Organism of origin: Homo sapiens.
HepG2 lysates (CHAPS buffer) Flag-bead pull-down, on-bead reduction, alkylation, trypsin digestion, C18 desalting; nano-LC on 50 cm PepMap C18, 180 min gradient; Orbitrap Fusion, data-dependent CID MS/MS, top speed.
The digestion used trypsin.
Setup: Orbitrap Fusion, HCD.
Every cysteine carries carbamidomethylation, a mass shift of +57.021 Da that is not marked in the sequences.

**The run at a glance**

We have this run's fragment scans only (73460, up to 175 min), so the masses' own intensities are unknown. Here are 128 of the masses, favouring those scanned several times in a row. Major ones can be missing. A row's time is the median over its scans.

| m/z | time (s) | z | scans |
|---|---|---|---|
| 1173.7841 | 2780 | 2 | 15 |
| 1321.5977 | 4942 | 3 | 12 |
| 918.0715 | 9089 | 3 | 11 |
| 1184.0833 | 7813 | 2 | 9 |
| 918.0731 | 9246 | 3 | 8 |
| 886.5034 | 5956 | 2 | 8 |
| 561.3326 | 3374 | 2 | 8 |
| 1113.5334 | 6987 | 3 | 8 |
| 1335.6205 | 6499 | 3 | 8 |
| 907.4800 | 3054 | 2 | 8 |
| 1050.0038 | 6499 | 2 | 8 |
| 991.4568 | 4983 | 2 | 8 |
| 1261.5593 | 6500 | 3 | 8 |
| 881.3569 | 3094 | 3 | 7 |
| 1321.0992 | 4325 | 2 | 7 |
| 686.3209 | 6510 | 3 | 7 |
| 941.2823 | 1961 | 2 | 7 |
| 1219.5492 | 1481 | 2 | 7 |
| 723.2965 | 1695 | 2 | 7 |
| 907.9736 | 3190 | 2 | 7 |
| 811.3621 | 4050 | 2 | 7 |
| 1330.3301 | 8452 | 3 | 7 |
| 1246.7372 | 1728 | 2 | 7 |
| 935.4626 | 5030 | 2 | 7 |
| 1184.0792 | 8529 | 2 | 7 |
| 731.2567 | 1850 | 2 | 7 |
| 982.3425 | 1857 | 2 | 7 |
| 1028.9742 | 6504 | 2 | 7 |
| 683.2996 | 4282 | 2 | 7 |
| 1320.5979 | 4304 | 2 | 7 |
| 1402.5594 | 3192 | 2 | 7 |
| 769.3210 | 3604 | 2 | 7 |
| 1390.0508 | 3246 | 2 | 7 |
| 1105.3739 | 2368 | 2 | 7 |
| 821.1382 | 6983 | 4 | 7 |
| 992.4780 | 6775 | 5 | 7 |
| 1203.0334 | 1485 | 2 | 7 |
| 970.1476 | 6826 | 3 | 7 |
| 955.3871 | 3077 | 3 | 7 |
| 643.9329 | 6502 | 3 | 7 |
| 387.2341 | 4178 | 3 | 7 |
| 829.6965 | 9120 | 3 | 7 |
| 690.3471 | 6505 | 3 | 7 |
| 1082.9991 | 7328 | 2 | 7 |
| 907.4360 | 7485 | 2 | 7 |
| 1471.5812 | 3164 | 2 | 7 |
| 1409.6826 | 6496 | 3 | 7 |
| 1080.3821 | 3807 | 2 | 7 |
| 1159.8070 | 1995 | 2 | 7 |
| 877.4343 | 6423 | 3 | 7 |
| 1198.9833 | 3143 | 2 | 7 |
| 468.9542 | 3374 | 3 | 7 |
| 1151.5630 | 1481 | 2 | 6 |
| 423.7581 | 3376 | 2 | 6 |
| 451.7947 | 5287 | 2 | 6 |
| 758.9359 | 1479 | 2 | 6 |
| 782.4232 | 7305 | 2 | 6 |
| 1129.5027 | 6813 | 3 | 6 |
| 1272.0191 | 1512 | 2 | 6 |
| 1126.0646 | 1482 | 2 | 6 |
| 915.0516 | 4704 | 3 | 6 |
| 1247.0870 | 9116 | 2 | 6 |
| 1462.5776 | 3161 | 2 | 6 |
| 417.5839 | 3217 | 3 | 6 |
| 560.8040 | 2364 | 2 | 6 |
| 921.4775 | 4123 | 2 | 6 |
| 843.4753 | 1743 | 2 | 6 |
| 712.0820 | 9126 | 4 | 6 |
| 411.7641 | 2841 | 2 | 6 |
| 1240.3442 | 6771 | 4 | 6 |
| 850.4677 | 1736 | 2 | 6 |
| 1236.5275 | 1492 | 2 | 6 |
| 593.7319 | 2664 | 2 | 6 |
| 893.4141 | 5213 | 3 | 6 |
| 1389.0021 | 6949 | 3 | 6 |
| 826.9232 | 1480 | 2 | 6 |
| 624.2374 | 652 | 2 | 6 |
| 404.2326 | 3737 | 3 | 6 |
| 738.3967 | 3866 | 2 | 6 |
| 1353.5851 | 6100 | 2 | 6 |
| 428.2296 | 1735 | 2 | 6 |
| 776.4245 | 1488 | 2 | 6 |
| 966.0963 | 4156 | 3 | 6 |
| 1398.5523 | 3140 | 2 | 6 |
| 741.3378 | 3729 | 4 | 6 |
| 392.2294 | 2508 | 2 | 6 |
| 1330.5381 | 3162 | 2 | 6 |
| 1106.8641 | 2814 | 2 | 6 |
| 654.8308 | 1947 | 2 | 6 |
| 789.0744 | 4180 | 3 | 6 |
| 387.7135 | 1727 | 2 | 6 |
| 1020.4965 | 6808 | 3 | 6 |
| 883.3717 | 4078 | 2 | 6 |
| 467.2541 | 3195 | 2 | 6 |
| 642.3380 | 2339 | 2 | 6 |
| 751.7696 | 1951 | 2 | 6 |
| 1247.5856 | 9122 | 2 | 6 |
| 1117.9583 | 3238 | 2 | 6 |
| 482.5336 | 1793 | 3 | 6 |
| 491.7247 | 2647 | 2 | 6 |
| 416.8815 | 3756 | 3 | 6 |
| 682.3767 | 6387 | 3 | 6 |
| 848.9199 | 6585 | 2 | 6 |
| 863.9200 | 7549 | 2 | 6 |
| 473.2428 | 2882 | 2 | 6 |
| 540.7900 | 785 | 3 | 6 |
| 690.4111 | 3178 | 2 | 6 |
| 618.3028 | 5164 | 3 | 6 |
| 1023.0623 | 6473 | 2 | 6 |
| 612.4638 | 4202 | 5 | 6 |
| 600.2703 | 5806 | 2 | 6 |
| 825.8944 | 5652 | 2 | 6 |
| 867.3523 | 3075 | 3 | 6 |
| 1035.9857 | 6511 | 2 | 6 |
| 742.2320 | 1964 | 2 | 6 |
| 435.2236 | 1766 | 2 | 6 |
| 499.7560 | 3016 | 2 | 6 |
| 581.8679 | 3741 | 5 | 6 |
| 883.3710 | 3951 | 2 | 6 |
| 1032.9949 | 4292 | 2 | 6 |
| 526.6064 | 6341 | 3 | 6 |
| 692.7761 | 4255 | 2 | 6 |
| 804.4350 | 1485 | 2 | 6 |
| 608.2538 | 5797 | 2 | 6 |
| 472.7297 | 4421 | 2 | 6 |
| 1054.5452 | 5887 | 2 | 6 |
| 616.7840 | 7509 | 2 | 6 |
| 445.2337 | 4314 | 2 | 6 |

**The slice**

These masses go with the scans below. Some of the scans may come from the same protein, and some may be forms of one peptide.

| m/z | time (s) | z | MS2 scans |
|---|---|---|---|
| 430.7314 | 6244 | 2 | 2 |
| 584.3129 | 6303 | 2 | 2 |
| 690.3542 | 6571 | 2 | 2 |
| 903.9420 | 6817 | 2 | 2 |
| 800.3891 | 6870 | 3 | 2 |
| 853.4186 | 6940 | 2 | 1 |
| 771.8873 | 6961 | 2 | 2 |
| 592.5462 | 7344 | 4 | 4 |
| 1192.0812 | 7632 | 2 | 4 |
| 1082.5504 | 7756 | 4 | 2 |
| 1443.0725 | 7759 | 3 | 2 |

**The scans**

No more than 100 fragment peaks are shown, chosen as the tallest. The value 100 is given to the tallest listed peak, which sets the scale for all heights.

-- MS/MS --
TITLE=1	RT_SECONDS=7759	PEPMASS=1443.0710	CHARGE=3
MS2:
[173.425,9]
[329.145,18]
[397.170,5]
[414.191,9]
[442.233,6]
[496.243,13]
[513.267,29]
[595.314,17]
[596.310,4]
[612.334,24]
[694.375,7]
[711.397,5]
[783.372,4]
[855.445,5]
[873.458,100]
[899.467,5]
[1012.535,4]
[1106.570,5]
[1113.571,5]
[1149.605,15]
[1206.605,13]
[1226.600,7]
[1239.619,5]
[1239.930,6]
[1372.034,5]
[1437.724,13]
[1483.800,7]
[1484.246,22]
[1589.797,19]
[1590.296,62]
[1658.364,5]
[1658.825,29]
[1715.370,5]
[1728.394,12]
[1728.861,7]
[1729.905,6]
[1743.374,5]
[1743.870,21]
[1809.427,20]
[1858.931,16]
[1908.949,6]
Peptide matches:
1. VDNLAVVMGLHPDYFTSFWRLHYLLLHTDGPLASSWR	strong, 90%
Assignments:
b_3: 329.145
b_4: 442.233
b_5-NH3: 496.243
b_5: 513.267
b_6-NH3: 595.314
b_6: 612.334
b_7-NH3: 694.375
b_7: 711.397
y_8-H2O: 855.445
y_8: 873.458
b_9: 899.467
b_11: 1149.605
y_11: 1226.600
y_26 2+: 1589.797
y_26 2+ isotope: 1590.296
y_29 2+: 1743.374
y_29 2+ isotope: 1743.870

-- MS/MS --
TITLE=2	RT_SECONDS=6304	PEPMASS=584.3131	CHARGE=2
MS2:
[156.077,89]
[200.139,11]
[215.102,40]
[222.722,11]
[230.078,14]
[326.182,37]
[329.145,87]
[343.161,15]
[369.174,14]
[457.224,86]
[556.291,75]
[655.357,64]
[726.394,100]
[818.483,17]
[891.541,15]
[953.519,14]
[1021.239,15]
Peptide matches:
1. VDNLAVVMGLH	very strong, 99%
Assignments:
y_1: 156.077
b_2: 215.102
DN internal: 230.078
y_3: 326.182
b_3: 329.145
DNL internal: 343.161
y_4: 457.224
y_5: 556.291
y_6: 655.357
y_7: 726.394
y_9: 953.519

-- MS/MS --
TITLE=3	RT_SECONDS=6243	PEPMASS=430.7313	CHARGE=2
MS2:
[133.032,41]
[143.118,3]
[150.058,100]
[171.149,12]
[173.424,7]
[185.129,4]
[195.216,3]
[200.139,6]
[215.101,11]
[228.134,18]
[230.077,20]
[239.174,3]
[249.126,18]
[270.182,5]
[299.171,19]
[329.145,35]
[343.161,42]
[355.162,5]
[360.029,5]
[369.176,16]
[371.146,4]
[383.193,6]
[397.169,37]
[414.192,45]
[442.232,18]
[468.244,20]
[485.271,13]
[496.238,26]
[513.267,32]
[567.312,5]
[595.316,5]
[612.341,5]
Relative to scan 2, the neutral mass is about 307.16 Da lighter. Recurring here: scan 2's b_2 and b_3. Shifted by that mass: scan 2's y_4 to 150.058 (y_1 here), y_5 to 249.126 (y_2 here).
Peptide matches:
1. VDNLAVVM	very strong, 99%
Assignments:
y_1: 150.058
LA internal: 185.129
NL-CO internal: 200.139
b_2: 215.101
NL internal: 228.134
DN internal: 230.077
y_2: 249.126
AVV internal: 270.182
NLA internal: 299.171
b_3: 329.145
DNL internal: 343.161
b_4: 442.232
a_5: 485.271
b_5-NH3: 496.238
b_5: 513.267
b_6-NH3: 595.316
b_6: 612.341

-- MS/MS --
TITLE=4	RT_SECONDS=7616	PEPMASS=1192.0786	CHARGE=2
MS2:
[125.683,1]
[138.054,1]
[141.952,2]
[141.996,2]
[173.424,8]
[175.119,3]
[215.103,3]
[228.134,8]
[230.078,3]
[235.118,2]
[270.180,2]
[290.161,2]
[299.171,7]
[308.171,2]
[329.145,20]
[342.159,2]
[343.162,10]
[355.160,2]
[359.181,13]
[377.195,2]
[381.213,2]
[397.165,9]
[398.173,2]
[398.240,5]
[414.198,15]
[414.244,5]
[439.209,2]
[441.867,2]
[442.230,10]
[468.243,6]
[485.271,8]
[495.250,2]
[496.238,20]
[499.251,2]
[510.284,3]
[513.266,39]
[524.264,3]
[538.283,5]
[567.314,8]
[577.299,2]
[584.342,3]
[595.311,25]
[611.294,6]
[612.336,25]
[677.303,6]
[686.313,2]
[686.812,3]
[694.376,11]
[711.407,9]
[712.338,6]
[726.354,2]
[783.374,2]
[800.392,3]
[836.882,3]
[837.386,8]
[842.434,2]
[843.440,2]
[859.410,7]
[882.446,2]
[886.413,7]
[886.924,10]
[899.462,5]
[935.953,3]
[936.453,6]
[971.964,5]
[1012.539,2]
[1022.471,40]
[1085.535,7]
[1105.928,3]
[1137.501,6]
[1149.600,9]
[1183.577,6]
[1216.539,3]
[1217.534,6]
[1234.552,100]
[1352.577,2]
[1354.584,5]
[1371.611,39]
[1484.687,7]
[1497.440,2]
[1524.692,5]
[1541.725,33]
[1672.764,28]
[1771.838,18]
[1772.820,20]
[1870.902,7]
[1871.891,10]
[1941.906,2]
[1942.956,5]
Against scan 2, the neutral mass is about 1215.53 Da heavier. Shared peaks include that scan's b_2 and b_3. Shifted by that mass: scan 2's y_1 to 1371.611 (y_10 here), y_3 to 1541.725 (y_12 here), y_4 to 1672.764 (y_13 here), y_5 to 1771.838 (y_14 here), y_6 to 1870.902 (y_15 here).
Peptide matches:
1. VDNLAVVMGLHPDYFTSFW(+15.99)R	very strong, 99%
Assignments:
y_1: 175.119
b_2: 215.103
NL internal: 228.134
DN internal: 230.078
HP internal: 235.118
AVV internal: 270.180
NLA internal: 299.171
GLH internal: 308.171
b_3: 329.145
DNL internal: 343.162
y_2-H2O: 359.181
y_2: 377.195
NLAV internal: 398.240
DNLA internal: 414.198
MGLH internal: 439.209
b_4: 442.230
a_5: 485.271
b_5-H2O: 495.250
b_5-NH3: 496.238
b_5: 513.266
y_3: 524.264
a_6: 584.342
b_6-NH3: 595.311
y_4: 611.294
b_6: 612.336
y_10-H2O 2+: 677.303
y_10 2+: 686.313
y_10 2+ isotope: 686.812
b_7-NH3: 694.376
b_7: 711.407
y_5: 712.338
y_13 2+: 836.882
b_8: 842.434
b_8 isotope: 843.440
y_6: 859.410
b_9-NH3: 882.446
y_14 2+: 886.413
b_16 2+: 886.924
b_9: 899.462
y_15 2+: 935.953
y_15 2+ isotope: 936.453
b_10: 1012.539
y_7: 1022.471
y_8: 1137.501
b_11: 1149.600
parent-NH3 2+: 1183.577
y_9-H2O: 1216.539
y_9-NH3: 1217.534
y_9: 1234.552
y_10-NH3: 1354.584
y_10: 1371.611
y_11: 1484.687
y_12-NH3: 1524.692
y_12: 1541.725
y_13: 1672.764
y_14: 1771.838
y_15: 1870.902
y_15 isotope: 1871.891
y_16: 1941.906

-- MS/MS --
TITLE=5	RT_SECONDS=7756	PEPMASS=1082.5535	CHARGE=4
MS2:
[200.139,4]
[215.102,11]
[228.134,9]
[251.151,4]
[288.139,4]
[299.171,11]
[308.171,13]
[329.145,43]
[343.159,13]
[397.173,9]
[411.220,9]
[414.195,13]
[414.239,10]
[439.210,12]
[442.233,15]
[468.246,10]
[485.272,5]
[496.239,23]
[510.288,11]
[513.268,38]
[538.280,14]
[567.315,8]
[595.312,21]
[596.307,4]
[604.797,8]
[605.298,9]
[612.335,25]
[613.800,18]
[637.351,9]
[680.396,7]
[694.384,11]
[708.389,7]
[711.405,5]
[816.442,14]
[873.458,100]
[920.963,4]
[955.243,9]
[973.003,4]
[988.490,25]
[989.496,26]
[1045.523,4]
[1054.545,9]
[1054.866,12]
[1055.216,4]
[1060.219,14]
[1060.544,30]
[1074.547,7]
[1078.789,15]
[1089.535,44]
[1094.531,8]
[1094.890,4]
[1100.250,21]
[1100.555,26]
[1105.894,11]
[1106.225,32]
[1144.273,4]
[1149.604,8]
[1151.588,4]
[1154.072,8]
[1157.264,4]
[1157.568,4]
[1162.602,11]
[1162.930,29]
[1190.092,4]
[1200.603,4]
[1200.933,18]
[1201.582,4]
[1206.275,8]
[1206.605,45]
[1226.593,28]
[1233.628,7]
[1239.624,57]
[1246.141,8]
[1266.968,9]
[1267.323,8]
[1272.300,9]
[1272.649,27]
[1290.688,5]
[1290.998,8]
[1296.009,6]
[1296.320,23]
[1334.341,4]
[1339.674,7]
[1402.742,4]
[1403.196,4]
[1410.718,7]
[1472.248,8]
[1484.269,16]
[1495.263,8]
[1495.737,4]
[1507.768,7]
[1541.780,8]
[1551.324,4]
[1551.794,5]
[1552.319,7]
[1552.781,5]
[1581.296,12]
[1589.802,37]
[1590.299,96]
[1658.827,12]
The same neutral mass as scan 1, in a different charge state and at about the same time. Recurring here: that scan's b_4, b_5, b_6, b_7, b_11, y_8, y_11 and y_26 2+.
Peptide matches:
1. VDNLAVVMGLHPDYFTSFWRLHYLLLHTDGPLASSWR	strong, 90%
Assignments:
NL-CO internal: 200.139
b_2: 215.102
NL internal: 228.134
LH internal: 251.151
VMG internal: 288.139
NLA internal: 299.171
GLH internal: 308.171
b_3: 329.145
DNL internal: 343.159
a_4: 414.239
MGLH internal: 439.210
b_4: 442.233
a_5: 485.272
b_5-NH3: 496.239
b_5: 513.268
b_6-NH3: 595.312
y_11-H2O 2+: 604.797
y_11-NH3 2+: 605.298
b_6: 612.335
y_11 2+: 613.800
b_7-NH3: 694.384
b_7: 711.405
y_7: 816.442
y_8: 873.458
y_9: 988.490
y_24 3+: 989.496
y_26 3+: 1060.219
y_10: 1089.535
y_27 3+: 1105.894
y_27 3+ isotope: 1106.225
b_11: 1149.604
y_29 3+: 1162.602
y_29 3+ isotope: 1162.930
y_30 3+: 1206.275
y_11: 1226.593
y_32 3+: 1272.300
y_33 3+: 1296.009
y_12: 1339.674
b_26 2+: 1551.324
y_26-NH3 2+: 1581.296
y_26 2+: 1589.802
y_26 2+ isotope: 1590.299

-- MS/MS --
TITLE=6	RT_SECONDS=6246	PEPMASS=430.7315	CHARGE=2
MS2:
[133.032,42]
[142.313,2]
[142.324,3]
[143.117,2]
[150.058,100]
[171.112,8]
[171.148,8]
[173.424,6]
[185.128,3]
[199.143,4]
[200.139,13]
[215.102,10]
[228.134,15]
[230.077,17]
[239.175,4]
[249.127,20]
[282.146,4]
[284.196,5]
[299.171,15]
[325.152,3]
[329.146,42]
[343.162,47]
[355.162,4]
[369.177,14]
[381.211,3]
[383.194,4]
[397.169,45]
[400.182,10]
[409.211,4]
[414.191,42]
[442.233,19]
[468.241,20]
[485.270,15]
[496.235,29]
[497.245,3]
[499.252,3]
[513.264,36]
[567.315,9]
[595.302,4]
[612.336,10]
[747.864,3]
Same precursor as scan 3 and at about the same time. Shared peaks include scan 3's b_2, b_3, b_4, b_5, b_6, y_1 and y_2.
Peptide matches:
1. VDNLAVVM	very strong, 99%
Assignments:
AV-CO internal: 143.117
y_1: 150.058
AV internal: 171.112
VV-CO internal: 171.148
LA internal: 185.128
VV internal: 199.143
NL-CO internal: 200.139
b_2: 215.102
NL internal: 228.134
DN internal: 230.077
y_2: 249.127
LAV internal: 284.196
NLA internal: 299.171
b_3: 329.146
DNL internal: 343.162
b_4: 442.233
a_5: 485.270
b_5-NH3: 496.235
b_5: 513.264
b_6: 612.336

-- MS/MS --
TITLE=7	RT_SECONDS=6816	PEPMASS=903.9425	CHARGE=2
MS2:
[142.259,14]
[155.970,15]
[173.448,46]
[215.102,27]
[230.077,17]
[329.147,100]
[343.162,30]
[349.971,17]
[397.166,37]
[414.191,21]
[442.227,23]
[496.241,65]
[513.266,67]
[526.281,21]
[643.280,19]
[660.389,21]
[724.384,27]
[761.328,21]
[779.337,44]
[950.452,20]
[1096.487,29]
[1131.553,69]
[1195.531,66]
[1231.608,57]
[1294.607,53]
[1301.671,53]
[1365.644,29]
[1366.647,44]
Against scan 4, the neutral mass is about 576.27 Da lighter. Recurring here: scan 4's b_2, b_3, b_4 and b_5. Shifted by that mass: that scan's y_13 to 1096.487 (y_9 here), y_15 to 1294.607 (y_11 here), y_16 to 1365.644 (y_12 here).
Peptide matches:
1. VDNLAVVM(+15.99)GLHPDYFT	strong, 90%
Assignments:
b_2: 215.102
DN internal: 230.077
b_3: 329.147
DNL internal: 343.162
b_4: 442.227
b_5-NH3: 496.241
b_5: 513.266
y_6-H2O: 761.328
y_6: 779.337
y_9: 1096.487
y_10: 1195.531
y_11: 1294.607
y_12: 1365.644
y_12 isotope: 1366.647

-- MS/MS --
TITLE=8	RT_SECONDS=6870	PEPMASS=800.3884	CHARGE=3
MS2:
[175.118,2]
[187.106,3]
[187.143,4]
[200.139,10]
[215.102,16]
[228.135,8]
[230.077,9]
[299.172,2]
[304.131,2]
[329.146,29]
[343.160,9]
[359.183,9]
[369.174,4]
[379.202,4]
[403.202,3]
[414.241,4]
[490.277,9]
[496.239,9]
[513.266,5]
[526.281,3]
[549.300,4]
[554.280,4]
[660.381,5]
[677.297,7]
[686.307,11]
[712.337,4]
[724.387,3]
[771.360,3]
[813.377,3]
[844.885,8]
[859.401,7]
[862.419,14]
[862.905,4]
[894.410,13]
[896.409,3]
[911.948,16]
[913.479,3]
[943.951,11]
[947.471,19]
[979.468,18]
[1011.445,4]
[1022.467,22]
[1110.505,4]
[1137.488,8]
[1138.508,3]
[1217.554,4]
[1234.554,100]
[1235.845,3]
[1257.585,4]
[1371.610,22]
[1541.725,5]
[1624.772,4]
Compared with scan 4, the neutral mass is about 16.00 Da heavier. Recurring here: that scan's y_5, y_6, y_7, y_8, y_9, y_10, y_10 2+ and y_12. Moved by the same mass, divided by the ion's charge: scan 4's y_13 2+ to 844.885, y_14 2+ to 894.410, y_15 2+ to 943.951.
Peptide matches:
1. VDNLAVVM(+15.99)GLHPDYFTSFW(+15.99)R	moderate, 70%
Assignments:
y_1: 175.118
a_2: 187.106
NL-CO internal: 200.139
b_2: 215.102
NL internal: 228.135
DN internal: 230.077
NLA internal: 299.172
VM(+15.99)G internal: 304.131
b_3: 329.146
DNL internal: 343.160
y_2-H2O: 359.183
VVM(+15.99)G internal: 403.202
b_5-NH3: 496.239
b_5: 513.266
y_10-H2O 2+: 677.297
y_10 2+: 686.307
y_5: 712.337
y_12 2+: 771.360
y_13 2+: 844.885
y_6: 859.401
y_14-CH4SO 2+: 862.419
y_14 2+: 894.410
y_15-CH4SO 2+: 911.948
y_15 2+: 943.951
y_16-CH4SO 2+: 947.471
y_16 2+: 979.468
y_7: 1022.467
y_8: 1137.488
y_9: 1234.554
y_10: 1371.610
y_12: 1541.725

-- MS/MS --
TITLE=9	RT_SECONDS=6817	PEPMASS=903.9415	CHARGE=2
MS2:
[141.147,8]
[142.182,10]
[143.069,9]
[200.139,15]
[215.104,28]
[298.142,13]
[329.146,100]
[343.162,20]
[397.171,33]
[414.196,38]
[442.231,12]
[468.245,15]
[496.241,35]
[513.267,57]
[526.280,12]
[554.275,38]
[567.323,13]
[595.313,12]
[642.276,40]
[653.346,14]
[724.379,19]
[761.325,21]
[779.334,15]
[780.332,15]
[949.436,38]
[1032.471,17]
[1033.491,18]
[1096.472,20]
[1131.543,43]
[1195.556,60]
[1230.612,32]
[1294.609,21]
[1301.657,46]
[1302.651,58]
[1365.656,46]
The same precursor as scan 7 and at about the same time. Recurring here: that scan's b_3, b_4, b_5, y_6, y_9, y_10, y_11 and y_12.
Peptide matches:
1. VDNLAVVM(+15.99)GLHPDYFT	very strong, 99%
Assignments:
b_2: 215.104
b_3: 329.146
DNL internal: 343.162
DNLA internal: 414.196
b_4: 442.231
b_5-NH3: 496.241
b_5: 513.267
b_6-NH3: 595.313
y_5: 642.276
y_6-H2O: 761.325
y_6: 779.334
y_8: 949.436
y_9: 1096.472
y_10-CH4SO: 1131.543
y_10: 1195.556
y_11-CH4SO: 1230.612
y_11: 1294.609
y_12-CH4SO: 1301.657
y_12-CH4SO isotope: 1302.651
y_12: 1365.656

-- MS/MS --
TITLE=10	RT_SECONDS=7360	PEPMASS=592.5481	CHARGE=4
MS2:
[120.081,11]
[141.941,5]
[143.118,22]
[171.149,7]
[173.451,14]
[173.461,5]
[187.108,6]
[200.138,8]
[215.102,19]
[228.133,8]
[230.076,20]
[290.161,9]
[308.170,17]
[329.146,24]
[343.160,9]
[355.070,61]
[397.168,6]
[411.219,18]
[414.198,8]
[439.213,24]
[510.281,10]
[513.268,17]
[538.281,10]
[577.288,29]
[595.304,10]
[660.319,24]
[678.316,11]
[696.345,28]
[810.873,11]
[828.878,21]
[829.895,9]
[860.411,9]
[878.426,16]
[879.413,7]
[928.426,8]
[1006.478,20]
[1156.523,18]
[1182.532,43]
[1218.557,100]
Relative to scan 4, this peptide measures about 15.98 Da lighter. Recurring here: that scan's b_2, b_3 and b_5. Shifted by that mass, divided by the ion's charge: scan 4's y_4 to 595.304, y_5 to 696.345, y_7 to 1006.478, y_9 to 1218.557, y_10 2+ to 678.316.
Peptide matches:
1. VDNLAVVMGLHPDYFTSFWR	very strong, 99%
Assignments:
immonium F: 120.081
a_2: 187.108
NL-CO internal: 200.138
b_2: 215.102
NL internal: 228.133
DN internal: 230.076
GLH internal: 308.170
b_3: 329.146
DNL internal: 343.160
DNLA internal: 414.198
MGLH internal: 439.213
b_5: 513.268
y_4-H2O: 577.288
y_4: 595.304
y_10 2+: 678.316
y_5: 696.345
y_13 2+: 828.878
y_14 2+: 878.426
y_7: 1006.478
y_9: 1218.557

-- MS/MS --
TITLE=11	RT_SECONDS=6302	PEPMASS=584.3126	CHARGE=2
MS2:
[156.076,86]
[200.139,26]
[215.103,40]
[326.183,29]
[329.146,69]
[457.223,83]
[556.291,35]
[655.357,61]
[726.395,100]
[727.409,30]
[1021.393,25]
Same precursor as scan 2 and at about the same time. Recurring here: scan 2's b_2, b_3, y_1, y_3, y_4, y_5, y_6 and y_7.
Peptide matches:
1. VDNLAVVMGLH	very strong, 99%
Assignments:
y_1: 156.076
b_2: 215.103
y_3: 326.183
b_3: 329.146
y_4: 457.223
y_5: 556.291
y_6: 655.357
y_7: 726.395

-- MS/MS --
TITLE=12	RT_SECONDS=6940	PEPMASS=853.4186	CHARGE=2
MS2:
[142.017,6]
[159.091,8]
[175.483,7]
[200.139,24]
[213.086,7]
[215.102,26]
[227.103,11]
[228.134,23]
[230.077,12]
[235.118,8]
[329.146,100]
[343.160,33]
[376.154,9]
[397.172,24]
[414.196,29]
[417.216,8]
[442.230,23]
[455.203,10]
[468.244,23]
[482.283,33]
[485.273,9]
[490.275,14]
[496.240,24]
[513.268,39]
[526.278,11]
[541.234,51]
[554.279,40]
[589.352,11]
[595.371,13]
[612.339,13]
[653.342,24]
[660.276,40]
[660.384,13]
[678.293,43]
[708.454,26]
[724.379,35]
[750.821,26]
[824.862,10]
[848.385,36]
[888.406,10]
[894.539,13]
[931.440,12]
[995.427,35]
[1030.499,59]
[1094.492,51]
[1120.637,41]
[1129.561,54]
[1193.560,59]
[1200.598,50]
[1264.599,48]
Against scan 9, this peptide measures about 101.05 Da lighter. Recurring here: that scan's b_2, b_3, b_4 and b_5. Moved by the same mass: scan 9's y_5 to 541.234 (y_4 here), y_6 to 678.293 (y_5 here), y_8 to 848.385 (y_7 here), y_9 to 995.427 (y_8 here), y_10 to 1094.492 (y_9 here).
Peptide matches:
1. VDNLAVVM(+15.99)GLHPDYF	very strong, 99%
Assignments:
NL-CO internal: 200.139
PD internal: 213.086
b_2: 215.102
NL internal: 228.134
DN internal: 230.077
HP internal: 235.118
b_3: 329.146
DNL internal: 343.160
DNLA internal: 414.196
AVVM(+15.99) internal: 417.216
b_4: 442.230
a_5: 485.273
b_5-NH3: 496.240
b_5: 513.268
y_4: 541.234
b_6: 612.339
y_5-H2O: 660.276
y_5: 678.293
y_7: 848.385
y_8: 995.427
y_9-CH4SO: 1030.499
y_9: 1094.492
y_10-CH4SO: 1129.561
y_10: 1193.560
y_11-CH4SO: 1200.598
y_11: 1264.599

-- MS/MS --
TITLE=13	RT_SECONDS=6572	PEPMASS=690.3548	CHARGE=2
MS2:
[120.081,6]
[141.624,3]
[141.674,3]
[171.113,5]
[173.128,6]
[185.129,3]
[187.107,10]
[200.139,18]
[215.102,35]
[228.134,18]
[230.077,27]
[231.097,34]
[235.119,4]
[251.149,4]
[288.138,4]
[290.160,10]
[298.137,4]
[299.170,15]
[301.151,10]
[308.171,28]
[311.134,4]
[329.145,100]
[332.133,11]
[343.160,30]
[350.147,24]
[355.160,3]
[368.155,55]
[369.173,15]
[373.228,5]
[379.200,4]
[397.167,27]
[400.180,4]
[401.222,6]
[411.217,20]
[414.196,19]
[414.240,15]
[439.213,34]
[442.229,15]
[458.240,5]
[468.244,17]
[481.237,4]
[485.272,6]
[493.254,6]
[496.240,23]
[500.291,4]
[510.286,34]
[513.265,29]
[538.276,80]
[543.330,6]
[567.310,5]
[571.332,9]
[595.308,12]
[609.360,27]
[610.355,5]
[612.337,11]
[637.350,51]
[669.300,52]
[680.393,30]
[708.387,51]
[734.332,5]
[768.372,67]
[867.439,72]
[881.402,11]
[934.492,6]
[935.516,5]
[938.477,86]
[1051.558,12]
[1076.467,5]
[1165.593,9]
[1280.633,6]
Against scan 2, this peptide measures about 212.08 Da heavier. Recurring here: that scan's b_2 and b_3. Moved by the same mass: that scan's y_1 to 368.155 (y_3 here), y_4 to 669.300 (y_6 here), y_5 to 768.372 (y_7 here), y_6 to 867.439 (y_8 here), y_7 to 938.477 (y_9 here).
Peptide matches:
1. VDNLAVVMGLHPD	very strong, 99%
Assignments:
AV internal: 171.113
LA internal: 185.129
a_2: 187.107
NL-CO internal: 200.139
b_2: 215.102
NL internal: 228.134
DN internal: 230.077
y_2: 231.097
HP internal: 235.119
LH internal: 251.149
VMG internal: 288.138
NLA internal: 299.170
a_3: 301.151
GLH internal: 308.171
b_3-H2O: 311.134
b_3: 329.145
DNL internal: 343.160
y_3-H2O: 350.147
y_3: 368.155
AVVM internal: 401.222
DNLA internal: 414.196
MGLH internal: 439.213
b_4: 442.229
y_4: 481.237
a_5: 485.272
b_5-NH3: 496.240
b_5: 513.265
b_6-NH3: 595.308
b_6: 612.337
y_6: 669.300
y_7: 768.372
y_8: 867.439
y_9: 938.477
y_10: 1051.558
y_11: 1165.593
y_12: 1280.633

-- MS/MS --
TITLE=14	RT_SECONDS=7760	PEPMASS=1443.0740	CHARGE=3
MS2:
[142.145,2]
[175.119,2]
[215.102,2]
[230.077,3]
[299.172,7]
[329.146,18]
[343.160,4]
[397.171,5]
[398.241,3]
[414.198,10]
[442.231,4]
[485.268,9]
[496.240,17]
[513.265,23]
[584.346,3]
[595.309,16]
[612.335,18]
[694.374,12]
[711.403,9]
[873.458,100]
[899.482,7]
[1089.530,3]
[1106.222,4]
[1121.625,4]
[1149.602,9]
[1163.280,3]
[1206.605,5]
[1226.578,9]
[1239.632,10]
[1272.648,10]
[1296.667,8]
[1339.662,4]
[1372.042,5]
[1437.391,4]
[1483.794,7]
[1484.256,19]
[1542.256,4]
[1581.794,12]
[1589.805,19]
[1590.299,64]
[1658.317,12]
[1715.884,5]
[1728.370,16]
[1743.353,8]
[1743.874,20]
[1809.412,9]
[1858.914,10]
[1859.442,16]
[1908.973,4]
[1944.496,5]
The same precursor as scan 1 and at about the same time. Shared peaks include that scan's b_5, b_6, b_7, b_11, y_8, y_11, y_26 2+ and y_29 2+.
Peptide matches:
1. VDNLAVVMGLHPDYFTSFWRLHYLLLHTDGPLASSWR	strong, 90%
Assignments:
y_1: 175.119
b_2: 215.102
DN internal: 230.077
NLA internal: 299.172
b_3: 329.146
DNL internal: 343.160
NLAV internal: 398.241
DNLA internal: 414.198
b_4: 442.231
a_5: 485.268
b_5-NH3: 496.240
b_5: 513.265
b_6-NH3: 595.309
b_6: 612.335
b_7-NH3: 694.374
b_7: 711.403
y_8: 873.458
y_10: 1089.530
b_11: 1149.602
y_11: 1226.578
y_12: 1339.662
parent-NH3 3+: 1437.391
y_26 2+: 1589.805
y_26 2+ isotope: 1590.299
y_27 2+: 1658.317
y_29 2+: 1743.353

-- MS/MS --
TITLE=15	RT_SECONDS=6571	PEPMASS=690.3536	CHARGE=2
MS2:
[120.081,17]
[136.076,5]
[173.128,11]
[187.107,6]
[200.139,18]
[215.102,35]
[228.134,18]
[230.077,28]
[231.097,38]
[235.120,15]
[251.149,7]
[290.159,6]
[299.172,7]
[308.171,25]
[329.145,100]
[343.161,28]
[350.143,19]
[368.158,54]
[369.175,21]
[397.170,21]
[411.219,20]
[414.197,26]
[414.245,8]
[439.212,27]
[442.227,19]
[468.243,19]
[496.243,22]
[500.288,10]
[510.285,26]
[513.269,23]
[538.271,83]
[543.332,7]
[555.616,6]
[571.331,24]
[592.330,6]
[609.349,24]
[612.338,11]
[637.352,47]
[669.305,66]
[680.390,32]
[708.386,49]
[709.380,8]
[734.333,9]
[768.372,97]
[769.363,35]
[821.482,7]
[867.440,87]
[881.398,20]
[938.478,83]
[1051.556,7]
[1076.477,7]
Same precursor as scan 13 and at about the same time. Recurring here: that scan's b_6, y_2, y_3, y_6, y_7, y_8, y_9 and y_10.
Peptide matches:
1. VDNLAVVMGLHPD	very strong, 99%
Assignments:
a_2: 187.107
NL-CO internal: 200.139
b_2: 215.102
NL internal: 228.134
DN internal: 230.077
y_2: 231.097
HP internal: 235.120
LH internal: 251.149
NLA internal: 299.172
GLH internal: 308.171
b_3: 329.145
DNL internal: 343.161
y_3-H2O: 350.143
y_3: 368.158
DNLA internal: 414.197
MGLH internal: 439.212
b_4: 442.227
b_5-NH3: 496.243
b_5: 513.269
y_5: 538.271
b_6: 612.338
y_6: 669.305
y_7: 768.372
y_8: 867.440
y_9: 938.478
y_10: 1051.556

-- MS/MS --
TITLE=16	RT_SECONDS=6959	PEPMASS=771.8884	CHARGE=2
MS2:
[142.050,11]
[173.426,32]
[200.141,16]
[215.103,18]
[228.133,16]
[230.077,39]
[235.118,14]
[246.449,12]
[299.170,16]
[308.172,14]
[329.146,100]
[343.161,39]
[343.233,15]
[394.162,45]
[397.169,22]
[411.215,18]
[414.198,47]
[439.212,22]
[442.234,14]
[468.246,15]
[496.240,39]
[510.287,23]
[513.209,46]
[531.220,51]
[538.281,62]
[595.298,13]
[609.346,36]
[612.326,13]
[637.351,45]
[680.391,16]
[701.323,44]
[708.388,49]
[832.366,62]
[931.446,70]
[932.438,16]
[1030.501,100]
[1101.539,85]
Relative to scan 13, the neutral mass is about 163.07 Da heavier. The peaks in common include scan 13's b_2, b_3 and b_4. Shifted by that mass: scan 13's y_2 to 394.162 (y_3 here), y_3 to 531.220 (y_4 here), y_6 to 832.366 (y_7 here), y_8 to 1030.501 (y_9 here), y_9 to 1101.539 (y_10 here).
Peptide matches:
1. VDNLAVVMGLHPDY	very strong, 99%
Assignments:
NL-CO internal: 200.141
b_2: 215.103
NL internal: 228.133
DN internal: 230.077
HP internal: 235.118
NLA internal: 299.170
GLH internal: 308.172
b_3: 329.146
DNL internal: 343.161
y_3: 394.162
DNLA internal: 414.198
MGLH internal: 439.212
b_4: 442.234
b_5-NH3: 496.240
y_4-H2O: 513.209
y_4: 531.220
y_6: 701.323
y_7: 832.366
y_9: 1030.501
y_10: 1101.539

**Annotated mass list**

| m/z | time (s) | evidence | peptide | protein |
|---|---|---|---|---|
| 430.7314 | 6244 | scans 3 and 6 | VDNLAVVM | SESN2 |
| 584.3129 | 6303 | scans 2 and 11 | VDNLAVVMGLH | SESN2 |
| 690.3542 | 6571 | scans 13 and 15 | VDNLAVVMGLHPD | SESN2 |
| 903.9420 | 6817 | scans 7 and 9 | VDNLAVVM(+15.99)GLHPDYFT | SESN2 |
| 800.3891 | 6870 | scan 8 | VDNLAVVM(+15.99)GLHPDYFTSFW(+15.99)R (uncertain) | SESN2, if the peptide is right |
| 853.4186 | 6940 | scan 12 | VDNLAVVM(+15.99)GLHPDYF | SESN2 |
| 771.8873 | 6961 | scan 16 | VDNLAVVMGLHPDY | SESN2 |
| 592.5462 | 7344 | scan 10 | VDNLAVVMGLHPDYFTSFWR | SESN2 |
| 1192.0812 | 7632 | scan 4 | VDNLAVVMGLHPDYFTSFW(+15.99)R | SESN2 |
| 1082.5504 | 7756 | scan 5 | VDNLAVVMGLHPDYFTSFWRLHYLLLHTDGPLASSWR | SESN2 |
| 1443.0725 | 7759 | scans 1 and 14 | VDNLAVVMGLHPDYFTSFWRLHYLLLHTDGPLASSWR | SESN2 |

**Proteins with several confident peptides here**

- Scans 1, 2, 3, 4, 5, 6, 7, 9, 10, 11, 12, 13, 14, 15 and 16: 8 peptides of Sestrin-2 (SESN2, P58004). These scans cover residues 76-112 of its 480 residues. Scan 8 may belong here too.